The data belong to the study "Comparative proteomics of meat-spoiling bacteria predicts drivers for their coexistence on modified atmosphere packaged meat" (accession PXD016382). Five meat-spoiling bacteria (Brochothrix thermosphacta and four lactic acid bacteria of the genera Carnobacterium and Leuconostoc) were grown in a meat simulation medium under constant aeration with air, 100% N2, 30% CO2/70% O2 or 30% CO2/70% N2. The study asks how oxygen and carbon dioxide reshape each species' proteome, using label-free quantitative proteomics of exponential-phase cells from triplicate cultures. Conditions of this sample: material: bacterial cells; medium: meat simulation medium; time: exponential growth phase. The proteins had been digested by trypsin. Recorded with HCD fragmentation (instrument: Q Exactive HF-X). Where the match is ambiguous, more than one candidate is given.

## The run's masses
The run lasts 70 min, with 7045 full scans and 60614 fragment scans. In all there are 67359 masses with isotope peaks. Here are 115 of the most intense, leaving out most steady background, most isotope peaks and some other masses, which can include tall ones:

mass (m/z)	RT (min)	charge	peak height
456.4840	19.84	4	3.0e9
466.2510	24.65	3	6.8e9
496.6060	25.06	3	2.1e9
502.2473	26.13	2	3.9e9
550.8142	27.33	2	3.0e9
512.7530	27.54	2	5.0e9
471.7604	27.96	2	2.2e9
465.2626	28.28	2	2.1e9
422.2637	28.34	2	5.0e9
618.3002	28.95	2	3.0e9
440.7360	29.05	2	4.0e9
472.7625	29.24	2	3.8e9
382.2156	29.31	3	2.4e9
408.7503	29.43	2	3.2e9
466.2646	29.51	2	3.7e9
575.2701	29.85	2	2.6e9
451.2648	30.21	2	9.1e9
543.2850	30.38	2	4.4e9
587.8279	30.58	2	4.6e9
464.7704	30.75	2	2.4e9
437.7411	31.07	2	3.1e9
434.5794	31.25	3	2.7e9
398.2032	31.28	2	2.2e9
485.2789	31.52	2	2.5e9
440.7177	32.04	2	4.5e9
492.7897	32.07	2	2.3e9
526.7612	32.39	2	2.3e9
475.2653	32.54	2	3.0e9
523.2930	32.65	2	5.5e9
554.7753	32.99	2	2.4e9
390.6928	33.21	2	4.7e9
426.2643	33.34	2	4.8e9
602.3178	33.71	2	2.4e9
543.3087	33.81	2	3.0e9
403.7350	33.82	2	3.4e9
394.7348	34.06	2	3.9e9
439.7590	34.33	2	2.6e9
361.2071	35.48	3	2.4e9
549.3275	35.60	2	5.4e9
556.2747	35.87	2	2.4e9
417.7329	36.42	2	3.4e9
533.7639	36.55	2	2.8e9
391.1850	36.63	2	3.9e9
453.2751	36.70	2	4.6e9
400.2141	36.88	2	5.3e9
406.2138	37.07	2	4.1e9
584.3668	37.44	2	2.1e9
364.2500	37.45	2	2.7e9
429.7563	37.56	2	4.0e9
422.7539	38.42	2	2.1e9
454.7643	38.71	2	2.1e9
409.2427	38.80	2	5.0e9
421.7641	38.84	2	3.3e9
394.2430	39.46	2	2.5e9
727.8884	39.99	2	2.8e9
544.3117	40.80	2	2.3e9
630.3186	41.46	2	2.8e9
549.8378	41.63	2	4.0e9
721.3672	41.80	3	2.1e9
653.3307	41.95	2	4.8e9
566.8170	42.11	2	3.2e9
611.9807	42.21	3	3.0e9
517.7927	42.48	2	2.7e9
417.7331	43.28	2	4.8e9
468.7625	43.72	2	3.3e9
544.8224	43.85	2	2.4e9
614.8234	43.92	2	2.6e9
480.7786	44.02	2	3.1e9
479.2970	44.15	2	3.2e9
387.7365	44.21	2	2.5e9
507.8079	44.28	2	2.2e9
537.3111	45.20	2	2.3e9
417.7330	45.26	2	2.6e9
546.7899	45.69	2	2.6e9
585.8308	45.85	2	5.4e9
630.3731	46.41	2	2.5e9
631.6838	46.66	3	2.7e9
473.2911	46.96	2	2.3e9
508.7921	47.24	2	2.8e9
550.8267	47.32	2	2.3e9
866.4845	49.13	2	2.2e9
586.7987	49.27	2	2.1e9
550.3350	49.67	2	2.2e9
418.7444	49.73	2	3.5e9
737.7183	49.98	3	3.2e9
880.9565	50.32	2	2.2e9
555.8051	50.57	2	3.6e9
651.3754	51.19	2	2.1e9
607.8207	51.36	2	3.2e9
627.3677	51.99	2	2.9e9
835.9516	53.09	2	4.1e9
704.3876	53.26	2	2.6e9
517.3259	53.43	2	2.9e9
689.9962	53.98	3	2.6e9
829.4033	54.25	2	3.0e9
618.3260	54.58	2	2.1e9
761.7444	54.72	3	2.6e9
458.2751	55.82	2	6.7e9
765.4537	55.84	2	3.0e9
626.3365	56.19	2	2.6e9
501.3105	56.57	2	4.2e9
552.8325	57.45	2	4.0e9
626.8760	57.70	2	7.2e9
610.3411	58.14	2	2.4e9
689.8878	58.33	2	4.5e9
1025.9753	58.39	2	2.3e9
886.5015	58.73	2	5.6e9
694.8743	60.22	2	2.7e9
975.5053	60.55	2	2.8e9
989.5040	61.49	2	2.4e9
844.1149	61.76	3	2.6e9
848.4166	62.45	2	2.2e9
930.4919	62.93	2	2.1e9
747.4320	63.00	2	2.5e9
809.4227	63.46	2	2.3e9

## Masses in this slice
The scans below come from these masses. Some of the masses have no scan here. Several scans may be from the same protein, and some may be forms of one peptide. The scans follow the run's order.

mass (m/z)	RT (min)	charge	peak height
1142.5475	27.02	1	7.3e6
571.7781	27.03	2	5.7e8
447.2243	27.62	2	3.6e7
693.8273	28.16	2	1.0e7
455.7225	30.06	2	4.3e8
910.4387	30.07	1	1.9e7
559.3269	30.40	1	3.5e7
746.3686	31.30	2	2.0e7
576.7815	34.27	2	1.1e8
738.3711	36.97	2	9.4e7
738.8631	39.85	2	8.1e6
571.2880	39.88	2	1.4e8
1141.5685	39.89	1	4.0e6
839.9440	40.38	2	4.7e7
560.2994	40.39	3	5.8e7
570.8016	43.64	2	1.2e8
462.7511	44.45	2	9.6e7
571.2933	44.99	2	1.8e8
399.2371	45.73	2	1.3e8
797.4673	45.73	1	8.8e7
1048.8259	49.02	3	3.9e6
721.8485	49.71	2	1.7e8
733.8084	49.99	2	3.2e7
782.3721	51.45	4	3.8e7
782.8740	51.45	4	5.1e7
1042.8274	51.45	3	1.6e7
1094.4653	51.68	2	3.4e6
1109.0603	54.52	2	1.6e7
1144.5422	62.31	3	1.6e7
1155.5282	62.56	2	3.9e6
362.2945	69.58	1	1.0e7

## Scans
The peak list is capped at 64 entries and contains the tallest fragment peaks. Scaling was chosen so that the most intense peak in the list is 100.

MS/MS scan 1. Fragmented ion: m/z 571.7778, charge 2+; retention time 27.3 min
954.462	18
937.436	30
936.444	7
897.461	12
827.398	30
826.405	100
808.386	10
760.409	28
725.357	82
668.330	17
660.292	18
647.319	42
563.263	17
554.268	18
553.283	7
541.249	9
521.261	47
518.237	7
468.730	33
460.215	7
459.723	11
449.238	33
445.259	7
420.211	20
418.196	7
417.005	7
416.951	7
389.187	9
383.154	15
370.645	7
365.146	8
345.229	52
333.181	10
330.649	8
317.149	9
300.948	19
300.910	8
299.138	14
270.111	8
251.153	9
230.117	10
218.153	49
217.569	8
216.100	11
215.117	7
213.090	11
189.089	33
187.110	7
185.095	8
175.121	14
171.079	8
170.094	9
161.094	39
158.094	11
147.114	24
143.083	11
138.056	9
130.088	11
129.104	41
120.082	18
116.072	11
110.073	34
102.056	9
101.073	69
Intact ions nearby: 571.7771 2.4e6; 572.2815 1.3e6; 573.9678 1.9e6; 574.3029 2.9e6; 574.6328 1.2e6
Sequence: TSQTGFTSDAK (prob. 0.99)
Source protein: dextransucrase (KIJ07_01180, A0ABS7V231)
What each peak is: y1 +K (147.114), y2 +A (218.153), y3 +D (333.181), y4 +S (420.211), y5 +T (521.261), y6 +F (668.330), y7 +G (725.357), y8 +T (826.405), y9 +Q (954.462), b2 +TS (189.089), b3 +Q (317.149), b4 +T (418.196), y1-H2O (129.104), y1-NH3 (130.088), y8-H2O (808.386), y9-H2O (936.444), y9-NH3 (937.436), y9-H2O²⁺ (468.730), b2-H2O (171.079), b3-H2O (299.138), a2 (161.094), precursor-NH3²⁺ (563.263), int(SQ) (216.100), int(QT) (230.117), imm Q (101.073), imm F (120.082)

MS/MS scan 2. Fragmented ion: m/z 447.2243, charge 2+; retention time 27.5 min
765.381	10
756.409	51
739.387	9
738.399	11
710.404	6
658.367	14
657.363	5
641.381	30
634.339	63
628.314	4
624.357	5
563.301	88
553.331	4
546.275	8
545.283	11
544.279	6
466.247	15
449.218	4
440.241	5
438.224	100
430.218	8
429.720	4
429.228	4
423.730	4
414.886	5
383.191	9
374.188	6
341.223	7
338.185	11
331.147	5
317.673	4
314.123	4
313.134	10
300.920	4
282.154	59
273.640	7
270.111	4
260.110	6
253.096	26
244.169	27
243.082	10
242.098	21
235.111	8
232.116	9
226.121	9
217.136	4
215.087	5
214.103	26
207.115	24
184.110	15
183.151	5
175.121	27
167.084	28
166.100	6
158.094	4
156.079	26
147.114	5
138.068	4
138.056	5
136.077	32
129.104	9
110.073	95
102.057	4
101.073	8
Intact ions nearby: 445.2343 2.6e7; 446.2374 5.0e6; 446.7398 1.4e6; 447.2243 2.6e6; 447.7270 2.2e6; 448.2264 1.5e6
Sequence: QMAPQYR (prob. 0.99)
Source protein: dextransucrase (KIJ07_01180, A0ABS7V231)
What each peak is: y1 +R (175.121), y2 +Y (338.185), y3 +Q (466.247), y4 +P (563.301), y4²⁺ (282.154), y5 +A (634.339), y5²⁺ (317.673), y6 +M (765.381), y6²⁺ (383.191), b2 +QM (260.110), b3 +A (331.147), y1-NH3 (158.094), y3-NH3 (449.218), y4-NH3 (546.275), y4-NH3²⁺ (273.640), b2-H2O (242.098), b2-NH3 (243.082), b3-H2O (313.134), b3-NH3 (314.123), a1 (101.073), a2 (232.116), imm Y (136.077)

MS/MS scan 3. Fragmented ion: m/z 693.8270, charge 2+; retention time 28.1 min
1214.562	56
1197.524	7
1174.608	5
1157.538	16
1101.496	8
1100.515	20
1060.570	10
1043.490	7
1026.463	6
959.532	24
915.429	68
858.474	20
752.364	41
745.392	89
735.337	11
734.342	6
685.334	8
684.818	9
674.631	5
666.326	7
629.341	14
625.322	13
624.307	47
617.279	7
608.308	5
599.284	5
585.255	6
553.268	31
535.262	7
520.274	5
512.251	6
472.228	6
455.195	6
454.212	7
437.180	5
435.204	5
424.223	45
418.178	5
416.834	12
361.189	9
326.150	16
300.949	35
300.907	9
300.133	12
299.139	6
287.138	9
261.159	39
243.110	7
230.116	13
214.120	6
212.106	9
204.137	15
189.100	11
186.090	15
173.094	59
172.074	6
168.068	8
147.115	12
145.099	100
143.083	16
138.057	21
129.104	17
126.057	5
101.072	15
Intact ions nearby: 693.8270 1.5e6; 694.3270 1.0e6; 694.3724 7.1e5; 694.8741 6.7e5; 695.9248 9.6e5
Sequence: TAGGGQYQAEYGGK (prob. 0.99)
Source protein: dextransucrase (KIJ07_01180, A0ABS7V231)
What each peak is: y1 +K (147.115), y2 +G (204.137), y3 +G (261.159), y4 +Y (424.223), y5 +E (553.268), y6 +A (624.307), y7 +Q (752.364), y8 +Y (915.429), y9 +Q (1043.490), y10 +G (1100.515), y11 +G (1157.538), y12 +G (1214.562), b2 +TA (173.094), b3 +G (230.116), b4 +G (287.138), y1-H2O (129.104), y5-H2O (535.262), y7-NH3 (735.337), y9-NH3 (1026.463), y12-NH3 (1197.524), b3-H2O (212.106), b5-H2O (326.150), b6-H2O (454.212), b6-NH3 (455.195), b7-H2O (617.279), a2 (145.099), precursor-H2O²⁺ (684.818), int(GGG) (172.074), int(GQ) (186.090), int(GGQ) (243.110), int(GGGQ) (300.133), imm Q (101.072)

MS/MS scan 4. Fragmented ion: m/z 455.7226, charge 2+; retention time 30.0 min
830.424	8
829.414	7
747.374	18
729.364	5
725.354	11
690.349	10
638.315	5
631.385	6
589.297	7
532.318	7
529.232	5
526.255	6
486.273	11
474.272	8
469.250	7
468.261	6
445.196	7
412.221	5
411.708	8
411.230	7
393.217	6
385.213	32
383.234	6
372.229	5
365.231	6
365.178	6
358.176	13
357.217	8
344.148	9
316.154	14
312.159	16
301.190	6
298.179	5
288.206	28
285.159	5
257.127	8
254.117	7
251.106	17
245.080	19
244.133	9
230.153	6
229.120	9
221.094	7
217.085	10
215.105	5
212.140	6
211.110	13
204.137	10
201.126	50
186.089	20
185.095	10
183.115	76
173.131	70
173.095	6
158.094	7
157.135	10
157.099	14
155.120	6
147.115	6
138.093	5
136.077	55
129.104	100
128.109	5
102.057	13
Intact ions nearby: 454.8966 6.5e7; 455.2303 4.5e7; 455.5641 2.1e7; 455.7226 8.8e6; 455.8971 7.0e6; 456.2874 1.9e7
Sequence: YGTDADLR (prob. 0.99)
Source protein: dextransucrase (KIJ07_01180, A0ABS7V231)
What each peak is: y2 +LR (288.206), y4 +AD (474.272), y5 +D (589.297), y6 +T (690.349), y7 +G (747.374), b2 +YG (221.094), y1-NH3 (158.094), y7-H2O (729.364), imm Y (136.077)

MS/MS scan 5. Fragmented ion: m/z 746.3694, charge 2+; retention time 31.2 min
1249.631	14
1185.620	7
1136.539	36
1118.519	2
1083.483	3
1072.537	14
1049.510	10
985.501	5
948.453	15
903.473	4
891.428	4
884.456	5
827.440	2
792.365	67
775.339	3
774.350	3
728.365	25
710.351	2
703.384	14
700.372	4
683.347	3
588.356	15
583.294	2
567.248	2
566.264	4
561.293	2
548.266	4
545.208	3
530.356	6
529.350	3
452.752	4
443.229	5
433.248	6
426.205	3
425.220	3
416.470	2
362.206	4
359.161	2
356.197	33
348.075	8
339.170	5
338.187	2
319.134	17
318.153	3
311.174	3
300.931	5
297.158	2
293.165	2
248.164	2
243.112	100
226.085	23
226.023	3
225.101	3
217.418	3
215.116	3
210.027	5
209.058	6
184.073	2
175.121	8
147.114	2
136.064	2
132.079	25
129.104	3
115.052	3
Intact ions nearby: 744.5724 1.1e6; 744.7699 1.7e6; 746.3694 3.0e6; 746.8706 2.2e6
Sequence: NQISTGVPM(+15.99)DANTK (prob. 0.99)
Source protein: dextransucrase (KIJ07_01180, A0ABS7V231)
What each peak is: y1 +K (147.114), y2 +T (248.164), y3 +N (362.206), y4 +A (433.248), y5 +D (548.266), y7 +PM(+15.99) (792.365), y8 +V (891.428), y9 +G (948.453), y10 +T (1049.510), y11 +S (1136.539), y12 +I (1249.631), b2 +NQ (243.112), b3 +I (356.197), b4 +S (443.229), b7 +TGV (700.372), y1-H2O (129.104), y7-CH4SO (728.365), y7-H2O (774.350), y7-NH3 (775.339), y8-CH4SO (827.440), y9-CH4SO (884.456), y10-CH4SO (985.501), y11-CH4SO (1072.537), y11-H2O (1118.519), y12-CH4SO (1185.620), b2-H2O (225.101), b2-NH3 (226.085), b3-H2O (338.187), b3-NH3 (339.170), b4-H2O (425.220), b4-NH3 (426.205), b6-H2O (583.294), b7-NH3 (683.347), a2 (215.116), int(PM(+15.99)DAN) (545.208)

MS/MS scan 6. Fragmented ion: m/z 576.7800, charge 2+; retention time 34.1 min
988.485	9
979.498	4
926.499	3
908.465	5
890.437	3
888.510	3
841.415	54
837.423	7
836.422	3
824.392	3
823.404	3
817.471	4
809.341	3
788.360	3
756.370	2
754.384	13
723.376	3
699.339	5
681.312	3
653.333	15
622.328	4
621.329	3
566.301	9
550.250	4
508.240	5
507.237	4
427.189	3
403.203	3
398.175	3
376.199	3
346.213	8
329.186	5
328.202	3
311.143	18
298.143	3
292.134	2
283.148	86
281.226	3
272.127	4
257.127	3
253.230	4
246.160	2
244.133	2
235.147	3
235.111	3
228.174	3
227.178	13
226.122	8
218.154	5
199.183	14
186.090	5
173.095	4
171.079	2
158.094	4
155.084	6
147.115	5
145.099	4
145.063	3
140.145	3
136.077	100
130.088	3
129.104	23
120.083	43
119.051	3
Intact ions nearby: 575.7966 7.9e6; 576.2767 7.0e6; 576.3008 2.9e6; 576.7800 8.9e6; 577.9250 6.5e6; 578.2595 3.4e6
Sequence: YFSTSGYQAK picked at isotope +1 (prob. 0.99)
Source protein: dextransucrase (KIJ07_01180, A0ABS7V231)
What each peak is: y1 +K (147.115), y2 +A (218.154), y3 +Q (346.213), y5 +GY (566.301), y6 +S (653.333), y7 +T (754.384), y8 +S (841.415), y9 +F (988.485), b2 +YF (311.143), b3 +S (398.175), y1-H2O (129.104), y1-NH3 (130.088), y3-H2O (328.202), y3-NH3 (329.186), y8-H2O (823.404), y8-NH3 (824.392), a2 (283.148), int(SG) (145.063), int(FS) (235.111), int(YQ) (292.134), imm F (120.083), imm Y (136.077)

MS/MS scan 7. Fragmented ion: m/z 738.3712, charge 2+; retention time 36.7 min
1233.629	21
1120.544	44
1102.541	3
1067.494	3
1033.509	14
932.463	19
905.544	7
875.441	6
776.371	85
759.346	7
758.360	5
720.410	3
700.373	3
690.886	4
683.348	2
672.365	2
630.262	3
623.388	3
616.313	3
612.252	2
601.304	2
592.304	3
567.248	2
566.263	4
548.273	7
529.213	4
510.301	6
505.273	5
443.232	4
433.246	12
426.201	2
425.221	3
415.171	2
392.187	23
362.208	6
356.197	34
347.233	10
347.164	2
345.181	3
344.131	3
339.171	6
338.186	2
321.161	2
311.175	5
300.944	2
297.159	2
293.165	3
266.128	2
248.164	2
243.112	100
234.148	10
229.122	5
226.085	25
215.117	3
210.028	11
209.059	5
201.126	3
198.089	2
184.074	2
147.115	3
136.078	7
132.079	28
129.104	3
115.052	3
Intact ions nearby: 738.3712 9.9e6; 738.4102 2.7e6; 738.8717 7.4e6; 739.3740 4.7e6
Against scan 5, this peptide measures about 16.00 Da lighter. The peaks in common include scan 5's b3, b4, b7, y1, y2, y3, y4 and y5. Moved by the same mass: scan 5's y7 to 776.371, y8 to 875.441, y9 to 932.463, y10 to 1033.509, y11 to 1120.544.
Sequence: NQISTGVPMDANTK (prob. 0.99)
Source protein: dextransucrase (KIJ07_01180, A0ABS7V231)
What each peak is: y1 +K (147.115), y2 +T (248.164), y3 +N (362.208), y4 +A (433.246), y5 +D (548.273), y7 +PM (776.371), y8 +V (875.441), y9 +G (932.463), y10 +T (1033.509), y11 +S (1120.544), y12 +I (1233.629), b2 +NQ (243.112), b3 +I (356.197), b4 +S (443.232), b6 +TG (601.304), b7 +V (700.373), y1-H2O (129.104), y3-NH3 (345.181), y7-H2O (758.360), y7-NH3 (759.346), y11-H2O (1102.541), b2-NH3 (226.085), b3-H2O (338.186), b3-NH3 (339.171), b4-H2O (425.221), b4-NH3 (426.201), b7-NH3 (683.348), a2 (215.117), int(IS) (201.126), int(PMD) (344.131), int(PMDA) (415.171), int(PMDAN) (529.213), int(PMDANT) (630.262)

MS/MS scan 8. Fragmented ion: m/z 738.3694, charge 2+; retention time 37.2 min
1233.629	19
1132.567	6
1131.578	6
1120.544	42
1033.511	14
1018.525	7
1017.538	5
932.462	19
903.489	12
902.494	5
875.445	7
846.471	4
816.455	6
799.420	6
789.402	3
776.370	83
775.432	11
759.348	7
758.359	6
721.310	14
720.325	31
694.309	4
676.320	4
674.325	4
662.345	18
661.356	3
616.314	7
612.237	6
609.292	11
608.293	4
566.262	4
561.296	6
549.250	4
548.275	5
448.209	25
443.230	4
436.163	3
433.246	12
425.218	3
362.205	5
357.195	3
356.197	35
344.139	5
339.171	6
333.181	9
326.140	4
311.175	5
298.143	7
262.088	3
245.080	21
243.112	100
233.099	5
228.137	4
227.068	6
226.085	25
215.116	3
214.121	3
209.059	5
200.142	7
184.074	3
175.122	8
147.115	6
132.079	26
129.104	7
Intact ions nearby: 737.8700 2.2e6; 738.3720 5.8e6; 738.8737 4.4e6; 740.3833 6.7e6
Same precursor as scan 7 and at about the same time. Shared peaks include scan 7's y4, y5, y7, y8, y9, y10, y11 and y12.
Sequence: NQISTGVPMDANTK (prob. 0.99)
Source protein: dextransucrase (KIJ07_01180, A0ABS7V231)
What each peak is: y1 +K (147.115), y3 +NT (362.205), y4 +A (433.246), y5 +D (548.275), y7 +PM (776.370), y8 +V (875.445), y9 +G (932.462), y10 +T (1033.511), y11 +S (1120.544), y12 +I (1233.629), b2 +NQ (243.112), b3 +I (356.197), b4 +S (443.230), y1-H2O (129.104), y7-H2O (758.359), y7-NH3 (759.348), b2-NH3 (226.085), b3-NH3 (339.171), b4-H2O (425.218), a2 (215.116)

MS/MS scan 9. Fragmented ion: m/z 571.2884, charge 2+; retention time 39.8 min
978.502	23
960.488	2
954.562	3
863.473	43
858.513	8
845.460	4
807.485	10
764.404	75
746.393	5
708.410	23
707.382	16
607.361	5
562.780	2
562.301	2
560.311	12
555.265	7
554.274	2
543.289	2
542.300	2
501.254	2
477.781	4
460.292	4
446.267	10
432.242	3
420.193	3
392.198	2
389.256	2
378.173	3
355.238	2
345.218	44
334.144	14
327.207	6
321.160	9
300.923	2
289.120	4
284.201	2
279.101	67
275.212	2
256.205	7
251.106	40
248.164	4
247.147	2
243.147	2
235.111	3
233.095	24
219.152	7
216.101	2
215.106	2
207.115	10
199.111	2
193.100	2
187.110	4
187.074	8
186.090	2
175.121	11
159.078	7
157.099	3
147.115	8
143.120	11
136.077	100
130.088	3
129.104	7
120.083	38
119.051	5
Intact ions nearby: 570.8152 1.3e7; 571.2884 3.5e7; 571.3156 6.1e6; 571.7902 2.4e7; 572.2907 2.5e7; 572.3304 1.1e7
Sequence: YDVGFNTPTK (prob. 0.99)
Source protein: dextransucrase (KIJ07_01180, A0ABS7V231)
What each peak is: y1 +K (147.115), y2 +T (248.164), y3 +P (345.218), y4 +T (446.267), y5 +N (560.311), y6 +F (707.382), y7 +G (764.404), y8 +V (863.473), y8²⁺ (432.242), y9 +D (978.502), b2 +YD (279.101), b3 +V (378.173), y1-H2O (129.104), y1-NH3 (130.088), y3-H2O (327.207), y5-H2O (542.300), y5-NH3 (543.289), y7-H2O (746.393), y8-H2O (845.460), y9-H2O (960.488), a2 (251.106), precursor-NH3²⁺ (562.780), int(VG) (157.099), int(DV-CO) (187.110), int(TP) (199.111), int(DV) (215.106), int(NT) (216.101), int(GFNT) (420.193), imm F (120.083), imm Y (136.077)
Probably mixed in: DAFVTFANKK, 2+, precursor 570.81. Ions: b2 (187.074), y2 (275.212), b3 (334.144), y3 (389.256), y4 (460.292), y5 (607.361), y6 (708.410), y7 (807.485)

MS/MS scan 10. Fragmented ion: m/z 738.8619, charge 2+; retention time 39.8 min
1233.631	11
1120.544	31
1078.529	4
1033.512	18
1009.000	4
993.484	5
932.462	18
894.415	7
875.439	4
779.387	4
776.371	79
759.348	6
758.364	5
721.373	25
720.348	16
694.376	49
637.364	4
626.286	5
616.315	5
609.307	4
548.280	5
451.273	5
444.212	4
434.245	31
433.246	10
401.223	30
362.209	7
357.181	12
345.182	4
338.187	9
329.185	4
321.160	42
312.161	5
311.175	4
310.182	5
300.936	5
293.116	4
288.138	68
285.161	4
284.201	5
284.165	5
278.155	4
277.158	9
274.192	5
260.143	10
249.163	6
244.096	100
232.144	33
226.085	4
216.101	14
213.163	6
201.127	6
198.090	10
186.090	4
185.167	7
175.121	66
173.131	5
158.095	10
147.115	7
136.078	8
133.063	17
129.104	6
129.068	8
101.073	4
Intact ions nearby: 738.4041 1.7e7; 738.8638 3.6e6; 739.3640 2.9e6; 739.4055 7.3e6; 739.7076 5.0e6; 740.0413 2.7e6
Compared with scan 7, this peptide measures about 0.98 Da heavier. The peaks in common include that scan's y4, y5, y7, y8, y9, y10, y11 and y12. Moved by the same mass: that scan's b2 to 244.096, b3 to 357.181, b4 to 444.212.
Sequence: N(+0.98)QISTGVPMDANTK (prob. 0.75) / NQ(+0.98)ISTGVPMDANTK (prob. 0.25)
Positional isomers that this scan does not fully resolve.
Source protein: dextransucrase (KIJ07_01180, A0ABS7V231)
What each peak is, taking the likeliest candidate: y1 +K (147.115), y3 +NT (362.209), y4 +A (433.246), y5 +D (548.280), y7 +PM (776.371), y8 +V (875.439), y9 +G (932.462), y10 +T (1033.512), y11 +S (1120.544), y12 +I (1233.631), b2 +N(+0.98)Q (244.096), b3 +I (357.181), b4 +S (444.212), y1-H2O (129.104), y3-NH3 (345.182), y7-H2O (758.364), y7-NH3 (759.348), b2-H2O (226.085), a2 (216.101), a3 (329.185), imm Q (101.073)

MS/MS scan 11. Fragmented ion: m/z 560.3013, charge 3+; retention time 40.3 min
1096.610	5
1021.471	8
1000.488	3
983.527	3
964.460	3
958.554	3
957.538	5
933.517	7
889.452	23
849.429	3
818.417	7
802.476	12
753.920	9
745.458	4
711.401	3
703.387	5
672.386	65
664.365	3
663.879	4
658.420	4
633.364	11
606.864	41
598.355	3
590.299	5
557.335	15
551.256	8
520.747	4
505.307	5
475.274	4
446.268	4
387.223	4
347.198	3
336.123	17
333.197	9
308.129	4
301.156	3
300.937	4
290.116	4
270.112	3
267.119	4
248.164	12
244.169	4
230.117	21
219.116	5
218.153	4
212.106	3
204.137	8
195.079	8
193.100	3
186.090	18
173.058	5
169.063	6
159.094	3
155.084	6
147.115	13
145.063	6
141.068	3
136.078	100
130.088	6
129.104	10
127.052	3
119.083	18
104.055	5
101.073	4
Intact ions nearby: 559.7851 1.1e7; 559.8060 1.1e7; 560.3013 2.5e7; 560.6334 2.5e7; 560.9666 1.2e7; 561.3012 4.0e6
Sequence: DGYMVRPVQGASGLTK (prob. 0.99)
Source protein: dextransucrase (KIJ07_01180, A0ABS7V231)
What each peak is: y1 +K (147.115), y2 +T (248.164), y5 +SGL (505.307), y7 +GA (633.364), y11²⁺ (557.335), y12²⁺ +V (606.864), y13²⁺ +M (672.386), y14²⁺ +Y (753.920), b2 +DG (173.058), b3 +Y (336.123), y1-H2O (129.104), y1-NH3 (130.088), y12-NH3²⁺ (598.355), y13-NH3²⁺ (663.879), a2 (145.063), a3 (308.129), int(QG) (186.090), int(MVR) (387.223), imm Q (101.073), imm M (104.055), imm Y (136.078)
Probably mixed in: TQADIDAAWK, 2+, precursor 559.78. Ions: b2 (230.117), b3 (301.156), y2 (333.197), y4 (475.274), y5 (590.299), y6 (703.387), y7 (818.417), y8 (889.452)

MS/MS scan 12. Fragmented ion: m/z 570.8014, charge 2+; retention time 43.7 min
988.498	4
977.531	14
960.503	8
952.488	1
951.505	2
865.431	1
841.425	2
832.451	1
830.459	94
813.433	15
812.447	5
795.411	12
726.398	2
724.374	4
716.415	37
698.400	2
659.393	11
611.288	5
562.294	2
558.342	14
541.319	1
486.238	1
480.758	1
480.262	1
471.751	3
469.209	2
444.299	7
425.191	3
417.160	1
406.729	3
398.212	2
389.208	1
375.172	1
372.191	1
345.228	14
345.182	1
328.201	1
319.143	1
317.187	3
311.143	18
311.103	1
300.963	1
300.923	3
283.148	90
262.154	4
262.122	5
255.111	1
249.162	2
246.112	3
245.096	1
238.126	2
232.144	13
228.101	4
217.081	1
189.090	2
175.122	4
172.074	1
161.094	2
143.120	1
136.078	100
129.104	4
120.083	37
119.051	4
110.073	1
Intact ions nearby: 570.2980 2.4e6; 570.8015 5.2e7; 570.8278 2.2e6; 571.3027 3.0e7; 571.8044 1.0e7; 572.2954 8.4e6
Sequence: YFNGTNVLGR (prob. 0.99)
Source protein: dextransucrase (KIJ07_01180, A0ABS7V231)
What each peak is: y1 +R (175.122), y2 +G (232.144), y3 +L (345.228), y4 +V (444.299), y5 +N (558.342), y6 +T (659.393), y7 +G (716.415), y8 +N (830.459), y9 +F (977.531), b2 +YF (311.143), b3 +N (425.191), y3-NH3 (328.201), y5-NH3 (541.319), y7-H2O (698.400), y8-H2O (812.447), y8-NH3 (813.433), y8-H2O²⁺ (406.729), y9-NH3 (960.503), y9-H2O²⁺ (480.262), y9-NH3²⁺ (480.758), a2 (283.148), int(NG) (172.074), int(FN) (262.122), int(FNG) (319.143), int(GTNV) (372.191), imm F (120.083), imm Y (136.078)
Probably mixed in: TSGVAISFDSR, 2+, precursor 570.30. Ions: b2 (189.090), b3 (246.112), y2 (262.154), b4 (345.182), y5 (611.288), y6 (724.374), y7 (795.411), y9 (951.505)

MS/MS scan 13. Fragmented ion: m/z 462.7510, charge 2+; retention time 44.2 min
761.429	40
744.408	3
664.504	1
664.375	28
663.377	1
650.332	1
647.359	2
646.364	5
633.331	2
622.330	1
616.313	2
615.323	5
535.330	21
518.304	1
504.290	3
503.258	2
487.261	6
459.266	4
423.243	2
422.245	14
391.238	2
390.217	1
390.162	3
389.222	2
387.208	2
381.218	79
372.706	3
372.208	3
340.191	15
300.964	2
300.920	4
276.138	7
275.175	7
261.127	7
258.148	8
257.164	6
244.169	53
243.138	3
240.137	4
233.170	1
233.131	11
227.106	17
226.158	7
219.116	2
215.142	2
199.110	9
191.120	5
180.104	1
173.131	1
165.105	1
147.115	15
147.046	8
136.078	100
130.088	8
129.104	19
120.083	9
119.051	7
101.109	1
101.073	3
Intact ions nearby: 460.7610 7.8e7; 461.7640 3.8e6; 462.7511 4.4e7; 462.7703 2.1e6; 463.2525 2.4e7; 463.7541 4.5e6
Sequence: YPELFQK (prob. 0.99)
Source protein: dextransucrase (KIJ07_01180, A0ABS7V231)
What each peak is: y1 +K (147.115), y2 +Q (275.175), y3 +F (422.245), y4 +L (535.330), y5 +E (664.375), y6 +P (761.429), y6²⁺ (381.218), b2 +YP (261.127), b4 +EL (503.258), b5 +F (650.332), y1-H2O (129.104), y1-NH3 (130.088), y2-H2O (257.164), y2-NH3 (258.148), y4-NH3 (518.304), y5-H2O (646.364), y6-NH3 (744.408), y6-NH3²⁺ (372.706), a2 (233.131), a5 (622.330), int(PE-CO) (199.110), int(EL-CO) (215.142), int(PE) (227.106), int(EL) (243.138), int(FQ) (276.138), int(PEL) (340.191), int(LFQ) (389.222), int(PELF) (487.261), int(PELFQ) (615.323), imm Q (101.073), imm K (101.109), imm F (120.083), imm Y (136.078)

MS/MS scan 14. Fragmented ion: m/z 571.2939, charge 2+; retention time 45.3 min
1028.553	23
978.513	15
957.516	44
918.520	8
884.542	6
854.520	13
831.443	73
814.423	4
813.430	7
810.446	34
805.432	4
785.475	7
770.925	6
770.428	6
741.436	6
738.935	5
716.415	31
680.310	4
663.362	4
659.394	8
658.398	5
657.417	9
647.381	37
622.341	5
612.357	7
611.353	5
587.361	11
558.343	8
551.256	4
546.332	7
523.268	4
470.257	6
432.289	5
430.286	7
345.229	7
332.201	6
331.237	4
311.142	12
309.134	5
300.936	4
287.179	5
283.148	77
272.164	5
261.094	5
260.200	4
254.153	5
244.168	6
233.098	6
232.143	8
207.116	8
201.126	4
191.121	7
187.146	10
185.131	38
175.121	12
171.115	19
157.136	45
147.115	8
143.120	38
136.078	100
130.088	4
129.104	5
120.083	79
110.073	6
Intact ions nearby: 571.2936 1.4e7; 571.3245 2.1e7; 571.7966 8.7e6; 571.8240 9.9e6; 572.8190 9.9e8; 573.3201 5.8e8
Relative to scan 12, this peptide measures about 0.99 Da heavier. Recurring here: scan 12's b2, y1, y2, y3, y5, y6 and y7. Moved by the same mass: scan 12's y8 to 831.443, y9 to 978.513.
Sequence: YFN(+0.98)GTNVLGR (prob. 0.99)
Source protein: dextransucrase (KIJ07_01180, A0ABS7V231)
What each peak is: y1 +R (175.121), y2 +G (232.143), y3 +L (345.229), y5 +NV (558.343), y6 +T (659.394), y7 +G (716.415), y8 +N(+0.98) (831.443), y9 +F (978.513), b2 +YF (311.142), y8-H2O (813.430), y8-NH3 (814.423), a2 (283.148), int(LG-CO) (143.120), int(LG) (171.115), imm F (120.083), imm Y (136.078)

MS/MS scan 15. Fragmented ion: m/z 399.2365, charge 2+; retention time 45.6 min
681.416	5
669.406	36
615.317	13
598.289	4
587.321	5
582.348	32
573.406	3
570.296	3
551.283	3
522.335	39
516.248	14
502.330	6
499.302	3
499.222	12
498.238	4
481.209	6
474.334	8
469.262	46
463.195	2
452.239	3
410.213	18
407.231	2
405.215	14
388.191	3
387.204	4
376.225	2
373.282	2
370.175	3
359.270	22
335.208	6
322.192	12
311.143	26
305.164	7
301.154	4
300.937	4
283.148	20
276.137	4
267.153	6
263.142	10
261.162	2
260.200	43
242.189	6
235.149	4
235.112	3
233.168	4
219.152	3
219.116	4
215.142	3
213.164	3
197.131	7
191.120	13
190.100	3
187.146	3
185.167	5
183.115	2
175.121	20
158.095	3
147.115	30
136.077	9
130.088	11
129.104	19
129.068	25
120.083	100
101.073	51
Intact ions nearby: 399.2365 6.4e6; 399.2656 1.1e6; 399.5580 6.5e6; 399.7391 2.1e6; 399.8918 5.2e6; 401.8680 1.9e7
Sequence: GAFYVLK (prob. 0.99)
Source protein: dextransucrase (KIJ07_01180, A0ABS7V231)
What each peak is: y1 +K (147.115), y2 +L (260.200), y3 +V (359.270), y4 +Y (522.335), y5 +F (669.406), y5²⁺ (335.208), b2 +GA (129.068), b3 +F (276.137), y1-H2O (129.104), y1-NH3 (130.088), y2-H2O (242.189), a2 (101.073), int(VL-CO) (185.167), int(AF-CO) (191.120), int(VL) (213.164), int(AF) (219.116), int(YV-CO) (235.149), int(YV) (263.142), int(FY-CO) (283.148), int(FY) (311.143), int(FYV) (410.213), imm F (120.083), imm Y (136.077)
Probably mixed in: KGDSQVLFFR, 3+, precursor 399.56. Ions: y1 (175.121), b3 (301.154), y2 (322.192), y3 (469.262), b5 (516.248), y4 (582.348), b6 (615.317), y5 (681.416)

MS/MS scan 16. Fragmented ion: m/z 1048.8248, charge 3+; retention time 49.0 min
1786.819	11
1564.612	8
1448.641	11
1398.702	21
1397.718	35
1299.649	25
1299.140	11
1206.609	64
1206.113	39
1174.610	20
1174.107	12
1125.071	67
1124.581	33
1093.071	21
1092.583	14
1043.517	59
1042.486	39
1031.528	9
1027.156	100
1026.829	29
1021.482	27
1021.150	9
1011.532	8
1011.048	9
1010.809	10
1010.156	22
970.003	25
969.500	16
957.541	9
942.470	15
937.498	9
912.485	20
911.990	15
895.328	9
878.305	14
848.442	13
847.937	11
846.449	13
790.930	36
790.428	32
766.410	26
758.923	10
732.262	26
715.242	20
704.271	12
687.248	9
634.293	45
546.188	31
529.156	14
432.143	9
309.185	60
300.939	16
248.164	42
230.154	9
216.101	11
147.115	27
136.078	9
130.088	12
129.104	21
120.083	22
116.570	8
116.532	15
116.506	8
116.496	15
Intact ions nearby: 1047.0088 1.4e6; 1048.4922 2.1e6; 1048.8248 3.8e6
Sequence: DSDNNWYYFDKDGYM(+15.99)VRPVQGASGLTK picked at isotope +2 (prob. 0.90)
Source protein: dextransucrase (KIJ07_01180, A0ABS7V231)
What each peak is: y1 +K (147.115), y2 +T (248.164), y10 (957.541), y15²⁺ (790.428), y16²⁺ +D (847.937), y17²⁺ +K (911.990), y18²⁺ +D (969.500), y20²⁺ +YF (1124.581), y21²⁺ +Y (1206.113), y22²⁺ +W (1299.140), b4 (432.143), b5 +N (546.188), b6 +W (732.262), b7 +Y (895.328), y1-H2O (129.104), y1-NH3 (130.088), y2-H2O (230.154), y18-CH4SO²⁺ (937.498), y21-CH4SO²⁺ (1174.107), b5-NH3 (529.156), b6-NH3 (715.242), b7-NH3 (878.305), a6 (704.271), precursor-CH4SO³⁺ (1026.829), precursor-NH3³⁺ (1042.486), int(GAS) (216.101), imm F (120.083), imm Y (136.078), y15²⁺+i (790.930), y16²⁺+i (848.442), y17²⁺+i (912.485), y18²⁺+i (970.003), precursor-CH4SO³⁺+i (1027.156), y21-CH4SO²⁺+i (1174.610), y21²⁺+i (1206.609), y22²⁺+i (1299.649)

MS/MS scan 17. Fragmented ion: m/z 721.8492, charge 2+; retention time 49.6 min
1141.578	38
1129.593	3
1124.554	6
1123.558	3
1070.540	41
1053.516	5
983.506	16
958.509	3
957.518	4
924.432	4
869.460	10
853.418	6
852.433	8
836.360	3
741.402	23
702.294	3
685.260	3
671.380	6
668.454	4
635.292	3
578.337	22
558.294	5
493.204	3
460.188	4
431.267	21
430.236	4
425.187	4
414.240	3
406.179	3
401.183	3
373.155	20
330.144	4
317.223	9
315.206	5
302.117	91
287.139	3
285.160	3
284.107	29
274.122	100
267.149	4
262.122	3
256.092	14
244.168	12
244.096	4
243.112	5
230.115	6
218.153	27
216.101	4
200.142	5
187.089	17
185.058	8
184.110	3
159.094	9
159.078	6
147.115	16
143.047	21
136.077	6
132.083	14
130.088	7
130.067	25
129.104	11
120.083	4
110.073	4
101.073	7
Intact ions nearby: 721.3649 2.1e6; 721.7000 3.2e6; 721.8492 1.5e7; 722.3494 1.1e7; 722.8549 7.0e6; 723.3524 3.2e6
Sequence: DWASNQYFNVAK (prob. 0.99)
Source protein: dextransucrase (KIJ07_01180, A0ABS7V231)
What each peak is: y1 +K (147.115), y2 +A (218.153), y3 +V (317.223), y4 +N (431.267), y5 +F (578.337), y6 +Y (741.402), y7 +Q (869.460), y8 +N (983.506), y9 +S (1070.540), y10 +A (1141.578), b2 +DW (302.117), b3 +A (373.155), b4 +S (460.188), b6 +NQ (702.294), y1-H2O (129.104), y1-NH3 (130.088), y2-H2O (200.142), y4-NH3 (414.240), y7-NH3 (852.433), y9-NH3 (1053.516), y10-H2O (1123.558), y10-NH3 (1124.554), b2-H2O (284.107), b6-NH3 (685.260), a2 (274.122), int(AS) (159.078), int(NQ) (243.112), int(FN) (262.122), int(NVA) (285.160), int(SNQ) (330.144), int(ASNQ) (401.183), int(NQY) (406.179), int(YFN) (425.187), imm Q (101.073), imm F (120.083), imm Y (136.077), imm W (159.094)
Probably mixed in: AGTMTTVHAYTASQALQDAPK, 3+, precursor 721.37. Ions: b3 (230.115), y2 (244.168), y3 (315.206), y4 (430.236), y5 (558.294), y6 (671.380), y9 (957.518), y11 (1129.593)

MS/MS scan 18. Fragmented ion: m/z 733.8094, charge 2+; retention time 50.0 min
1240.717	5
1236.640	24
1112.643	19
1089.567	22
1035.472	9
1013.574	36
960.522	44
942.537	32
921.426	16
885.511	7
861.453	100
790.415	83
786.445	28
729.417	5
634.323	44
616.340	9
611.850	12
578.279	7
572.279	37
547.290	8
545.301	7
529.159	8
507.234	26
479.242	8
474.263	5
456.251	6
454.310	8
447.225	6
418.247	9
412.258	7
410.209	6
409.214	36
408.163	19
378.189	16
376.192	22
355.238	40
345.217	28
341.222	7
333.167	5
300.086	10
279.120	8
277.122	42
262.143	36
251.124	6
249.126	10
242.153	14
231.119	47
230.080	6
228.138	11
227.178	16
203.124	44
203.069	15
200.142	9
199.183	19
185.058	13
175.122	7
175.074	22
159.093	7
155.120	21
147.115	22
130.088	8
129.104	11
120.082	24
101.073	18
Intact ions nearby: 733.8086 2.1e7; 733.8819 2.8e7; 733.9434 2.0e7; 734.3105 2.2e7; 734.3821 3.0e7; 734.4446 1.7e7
Sequence: DSDNNWYYFDK (prob. 0.99)
Source protein: dextransucrase (KIJ07_01180, A0ABS7V231)
What each peak is: y1 +K (147.115), y2 +D (262.143), y3 +F (409.214), y4 +Y (572.279), y6 +WY (921.426), y7 +N (1035.472), b2 +DS (203.069), y1-H2O (129.104), y1-NH3 (130.088), b2-H2O (185.058), b3-H2O (300.086), b5-NH3 (529.159), a2 (175.074), imm F (120.082), imm W (159.093)
Probably mixed in: VMFEVAGVSEATAR, 2+, precursor 733.88. Ions: y1 (175.122), b2 (231.119), b3 (378.189), y4 (418.247), b4 (507.234), y5 (547.290), y6 (634.323), y8 (790.415), y9 (861.453), y10 (960.522), y11 (1089.567), y12 (1236.640)

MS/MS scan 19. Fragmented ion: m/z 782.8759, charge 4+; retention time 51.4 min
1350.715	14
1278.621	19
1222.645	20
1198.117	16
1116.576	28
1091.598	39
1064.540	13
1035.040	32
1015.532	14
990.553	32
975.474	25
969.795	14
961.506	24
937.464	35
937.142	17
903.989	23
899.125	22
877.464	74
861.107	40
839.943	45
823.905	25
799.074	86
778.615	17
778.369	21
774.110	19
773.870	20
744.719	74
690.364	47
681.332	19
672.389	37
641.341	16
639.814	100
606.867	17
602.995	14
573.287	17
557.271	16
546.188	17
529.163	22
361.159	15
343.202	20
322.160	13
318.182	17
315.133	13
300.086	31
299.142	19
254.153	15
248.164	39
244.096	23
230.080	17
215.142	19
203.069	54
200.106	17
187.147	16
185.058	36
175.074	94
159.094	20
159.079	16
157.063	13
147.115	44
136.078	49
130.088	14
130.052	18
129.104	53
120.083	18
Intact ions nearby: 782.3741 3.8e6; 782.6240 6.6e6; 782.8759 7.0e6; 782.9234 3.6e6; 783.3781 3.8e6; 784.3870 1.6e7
Sequence: DSDNNWYYFDKDGYMVRPVQGASGLTK picked at isotope +2 (prob. 0.90)
Source protein: dextransucrase (KIJ07_01180, A0ABS7V231)
What each peak is: y1 +K (147.115), y2 +T (248.164), y12²⁺ (606.867), y13²⁺ +M (672.389), y16²⁺ +DGY (839.943), y17²⁺ +K (903.989), y17³⁺ (602.995), y18²⁺ +D (961.506), y18³⁺ (641.341), y19²⁺ +F (1035.040), y19³⁺ (690.364), y20²⁺ +Y (1116.576), y20³⁺ (744.719), y21²⁺ +Y (1198.117), y21³⁺ (799.074), y22³⁺ +W (861.107), y23³⁺ +N (899.125), y25³⁺ +DN (975.474), b2 +DS (203.069), b5 +DNN (546.188), y1-H2O (129.104), y1-NH3 (130.088), b2-H2O (185.058), b3-H2O (300.086), b5-NH3 (529.163), a2 (175.074), int(AS) (159.079), int(LT-CO) (187.147), int(LT) (215.142), int(DN) (230.080), imm F (120.083), imm Y (136.078), imm W (159.094)

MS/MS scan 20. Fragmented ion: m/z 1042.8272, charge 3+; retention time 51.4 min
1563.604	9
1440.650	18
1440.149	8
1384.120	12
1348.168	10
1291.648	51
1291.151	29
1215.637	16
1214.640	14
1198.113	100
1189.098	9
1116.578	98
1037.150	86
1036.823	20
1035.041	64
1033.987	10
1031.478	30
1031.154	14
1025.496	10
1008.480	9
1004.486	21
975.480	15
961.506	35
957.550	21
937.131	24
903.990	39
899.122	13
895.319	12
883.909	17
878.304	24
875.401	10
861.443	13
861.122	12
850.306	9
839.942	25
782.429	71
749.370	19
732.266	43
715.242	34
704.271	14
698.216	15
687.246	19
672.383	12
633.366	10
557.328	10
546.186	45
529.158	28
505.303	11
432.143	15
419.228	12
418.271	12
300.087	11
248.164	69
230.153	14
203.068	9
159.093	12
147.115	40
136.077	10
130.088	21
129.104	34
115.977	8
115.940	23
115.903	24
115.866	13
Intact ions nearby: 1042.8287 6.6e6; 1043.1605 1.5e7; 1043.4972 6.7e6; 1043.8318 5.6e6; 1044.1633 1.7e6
Against scan 11, this peptide measures about 1447.58 Da heavier. Shared peaks include that scan's y1, y2, y5, y7, y11²⁺ and y13²⁺.
Sequence: DSDNNWYYFDKDGYMVRPVQGASGLTK (prob. 0.99)
Source protein: dextransucrase (KIJ07_01180, A0ABS7V231)
What each peak is: y1 +K (147.115), y2 +T (248.164), y4 +GL (418.271), y5 +S (505.303), y7 +GA (633.366), y10 +PVQ (957.550), y11²⁺ +R (557.328), y13²⁺ +MV (672.383), y15²⁺ +GY (782.429), y16²⁺ +D (839.942), y17²⁺ +K (903.990), y18²⁺ +D (961.506), y19²⁺ +F (1035.041), y20²⁺ +Y (1116.578), y21²⁺ +Y (1198.113), y22²⁺ +W (1291.151), y23²⁺ +N (1348.168), y24³⁺ +N (937.131), y26³⁺ +SD (1004.486), b2 +DS (203.068), b4 +DN (432.143), b5 +N (546.186), b6 +W (732.266), b25²⁺ (1440.149), y1-H2O (129.104), y1-NH3 (130.088), y2-H2O (230.153), y21-H2O²⁺ (1189.098), b3-H2O (300.087), b5-NH3 (529.158), b6-NH3 (715.242), b7-NH3 (878.304), a6 (704.271), precursor-H2O³⁺ (1036.823), precursor-NH3³⁺ (1037.150), imm Y (136.077), imm W (159.093), y22²⁺+i (1291.648), b25²⁺+i (1440.650)

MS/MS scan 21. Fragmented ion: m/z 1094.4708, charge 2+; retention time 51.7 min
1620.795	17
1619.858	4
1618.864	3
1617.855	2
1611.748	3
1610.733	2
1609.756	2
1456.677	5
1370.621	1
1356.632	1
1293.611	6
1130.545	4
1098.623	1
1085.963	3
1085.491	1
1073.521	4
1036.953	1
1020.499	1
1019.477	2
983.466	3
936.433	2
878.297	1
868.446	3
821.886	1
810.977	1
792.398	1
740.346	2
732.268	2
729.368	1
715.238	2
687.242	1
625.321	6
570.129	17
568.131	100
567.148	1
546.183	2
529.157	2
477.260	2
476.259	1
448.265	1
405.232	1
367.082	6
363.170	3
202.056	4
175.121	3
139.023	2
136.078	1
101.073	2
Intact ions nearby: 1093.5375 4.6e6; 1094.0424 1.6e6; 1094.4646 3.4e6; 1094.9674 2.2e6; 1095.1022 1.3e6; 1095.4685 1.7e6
Compared with scan 18, this peptide measures about 721.32 Da heavier. Shifted by that mass: that scan's y1 to 868.446 (y7 here), y2 to 983.466 (y8 here), y3 to 1130.545 (y9 here), y4 to 1293.611 (y10 here).
Sequence: DSDNNWYYFDKDGYMVR (prob. 0.99)
Source protein: dextransucrase (KIJ07_01180, A0ABS7V231)
What each peak is: y1 +R (175.121), y3 +MV (405.232), y5 +GY (625.321), y6 +D (740.346), y7 +K (868.446), y8 +D (983.466), y9 +F (1130.545), y10 +Y (1293.611), y11 +Y (1456.677), y12²⁺ +W (821.886), y16²⁺ (1036.953), b5 (546.183), b6 +W (732.268), b5-NH3 (529.157), b6-NH3 (715.238), precursor-NH3²⁺ (1085.963), imm Y (136.078)

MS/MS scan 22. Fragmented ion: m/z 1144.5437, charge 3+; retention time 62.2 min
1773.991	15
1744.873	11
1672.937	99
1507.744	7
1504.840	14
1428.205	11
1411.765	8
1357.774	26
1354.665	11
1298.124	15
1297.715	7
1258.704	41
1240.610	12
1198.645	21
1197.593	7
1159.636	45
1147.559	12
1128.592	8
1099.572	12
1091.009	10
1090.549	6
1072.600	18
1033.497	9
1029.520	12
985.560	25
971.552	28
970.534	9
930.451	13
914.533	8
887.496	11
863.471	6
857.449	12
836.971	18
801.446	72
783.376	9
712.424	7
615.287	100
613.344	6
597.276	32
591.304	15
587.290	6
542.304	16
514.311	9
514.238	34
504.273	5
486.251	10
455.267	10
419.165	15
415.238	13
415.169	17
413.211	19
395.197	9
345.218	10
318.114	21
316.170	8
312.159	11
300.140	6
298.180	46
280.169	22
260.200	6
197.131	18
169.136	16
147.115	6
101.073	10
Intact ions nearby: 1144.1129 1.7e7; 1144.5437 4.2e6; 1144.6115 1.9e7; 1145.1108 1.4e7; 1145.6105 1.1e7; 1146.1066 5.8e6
Sequence: SSQDGTFLDSVIDNGYAFTDRYDVGFNTPTK picked at isotope +1 (prob. 0.85) / another sequence or form (prob. 0.15)
Source protein: dextransucrase (KIJ07_01180, A0ABS7V231)
What each peak is: y1 +K (147.115), y3 +PT (345.218), y8 (863.471), y18²⁺ (1033.497), y19²⁺ +D (1091.009), y20²⁺ +I (1147.559), y22²⁺ +SV (1240.610), y23²⁺ +D (1298.124), y24²⁺ +L (1354.665), y25²⁺ +F (1428.205), y5-H2O (542.304), imm Q (101.073)

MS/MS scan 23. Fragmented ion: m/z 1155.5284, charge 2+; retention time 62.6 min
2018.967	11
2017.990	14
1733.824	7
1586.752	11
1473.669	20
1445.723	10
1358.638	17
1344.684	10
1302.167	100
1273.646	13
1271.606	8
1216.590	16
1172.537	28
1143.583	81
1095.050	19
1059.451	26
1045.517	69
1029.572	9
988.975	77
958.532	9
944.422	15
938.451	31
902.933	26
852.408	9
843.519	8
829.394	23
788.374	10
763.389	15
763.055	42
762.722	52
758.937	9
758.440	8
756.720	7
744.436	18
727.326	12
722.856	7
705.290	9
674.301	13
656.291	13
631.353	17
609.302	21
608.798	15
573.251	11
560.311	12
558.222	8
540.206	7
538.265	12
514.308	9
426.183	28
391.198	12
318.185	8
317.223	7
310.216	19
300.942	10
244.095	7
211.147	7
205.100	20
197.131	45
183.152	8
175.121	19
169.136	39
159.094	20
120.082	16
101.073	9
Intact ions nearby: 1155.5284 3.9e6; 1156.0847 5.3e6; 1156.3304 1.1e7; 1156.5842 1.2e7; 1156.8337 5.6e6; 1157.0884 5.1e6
Sequence: SSQDGTFLDSVIDN(+0.98)GYAFTDR picked at isotope +1 (prob. 0.75) / another sequence or form (prob. 0.25)
Source protein: dextransucrase (KIJ07_01180, A0ABS7V231), if the peptide is right
What each peak is: y1 +R (175.121), y3 +TD (391.198), y4 +F (538.265), y5 +A (609.302), y7 +GY (829.394), y8 +N(+0.98) (944.422), y9 +D (1059.451), y10 +I (1172.537), y11 +V (1271.606), y12 +S (1358.638), y13 +D (1473.669), y14 +L (1586.752), y15 +F (1733.824), b6-H2O (558.222), b7-H2O (705.290), imm Q (101.073), imm F (120.082)

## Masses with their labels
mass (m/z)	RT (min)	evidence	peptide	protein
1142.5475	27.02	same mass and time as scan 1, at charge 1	TSQTGFTSDAK	dextransucrase (A0ABS7V231)
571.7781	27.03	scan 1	TSQTGFTSDAK	dextransucrase (A0ABS7V231)
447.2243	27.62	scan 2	QMAPQYR	dextransucrase (A0ABS7V231)
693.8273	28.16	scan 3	TAGGGQYQAEYGGK	dextransucrase (A0ABS7V231)
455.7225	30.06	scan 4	YGTDADLR	dextransucrase (A0ABS7V231)
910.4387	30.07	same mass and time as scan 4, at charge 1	YGTDADLR	dextransucrase (A0ABS7V231)
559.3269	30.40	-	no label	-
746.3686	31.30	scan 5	NQISTGVPM(+15.99)DANTK	dextransucrase (A0ABS7V231)
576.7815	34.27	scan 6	YFSTSGYQAK picked at isotope +1	dextransucrase (A0ABS7V231)
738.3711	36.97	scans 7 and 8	NQISTGVPMDANTK	dextransucrase (A0ABS7V231)
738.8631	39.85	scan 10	N(+0.98)QISTGVPMDANTK (site uncertain)	dextransucrase (A0ABS7V231)
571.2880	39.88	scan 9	YDVGFNTPTK	dextransucrase (A0ABS7V231)
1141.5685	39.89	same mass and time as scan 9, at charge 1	YDVGFNTPTK	dextransucrase (A0ABS7V231)
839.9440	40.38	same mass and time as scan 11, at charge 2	DGYMVRPVQGASGLTK	dextransucrase (A0ABS7V231)
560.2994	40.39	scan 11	DGYMVRPVQGASGLTK	dextransucrase (A0ABS7V231)
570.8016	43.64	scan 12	YFNGTNVLGR	dextransucrase (A0ABS7V231)
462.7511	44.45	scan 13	YPELFQK	dextransucrase (A0ABS7V231)
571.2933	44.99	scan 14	YFN(+0.98)GTNVLGR	dextransucrase (A0ABS7V231)
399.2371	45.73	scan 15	GAFYVLK	dextransucrase (A0ABS7V231)
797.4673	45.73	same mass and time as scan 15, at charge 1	GAFYVLK	dextransucrase (A0ABS7V231)
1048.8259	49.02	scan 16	DSDNNWYYFDKDGYM(+15.99)VRPVQGASGLTK picked at isotope +2	dextransucrase (A0ABS7V231)
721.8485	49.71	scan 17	DWASNQYFNVAK	dextransucrase (A0ABS7V231)
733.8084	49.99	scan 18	DSDNNWYYFDK	dextransucrase (A0ABS7V231)
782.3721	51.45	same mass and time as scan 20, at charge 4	DSDNNWYYFDKDGYMVRPVQGASGLTK	dextransucrase (A0ABS7V231)
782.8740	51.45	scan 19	DSDNNWYYFDKDGYMVRPVQGASGLTK picked at isotope +2	dextransucrase (A0ABS7V231)
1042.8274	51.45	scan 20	DSDNNWYYFDKDGYMVRPVQGASGLTK	dextransucrase (A0ABS7V231)
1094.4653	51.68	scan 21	DSDNNWYYFDKDGYMVR	dextransucrase (A0ABS7V231)
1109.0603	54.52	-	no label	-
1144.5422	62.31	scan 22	SSQDGTFLDSVIDNGYAFTDRYDVGFNTPTK picked at isotope +1	dextransucrase (A0ABS7V231)
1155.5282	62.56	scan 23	SSQDGTFLDSVIDN(+0.98)GYAFTDR picked at isotope +1 (uncertain)	dextransucrase (A0ABS7V231), if the peptide is right
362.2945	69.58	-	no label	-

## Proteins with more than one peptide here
- Scans 1, 2, 3, 4, 5, 6, 7, 8, 9, 10, 11, 12, 13, 14, 15, 16, 17, 18, 19, 20, 21 and 22: 16 peptides of dextransucrase (KIJ07_01180, A0ABS7V231). These scans cover residues 934-979, 1036-1049, 1058-1078, 1086-1114, 1128-1138, 1142-1151 and 1157-1183 of its 1870 residues. Scan 23 may belong here too.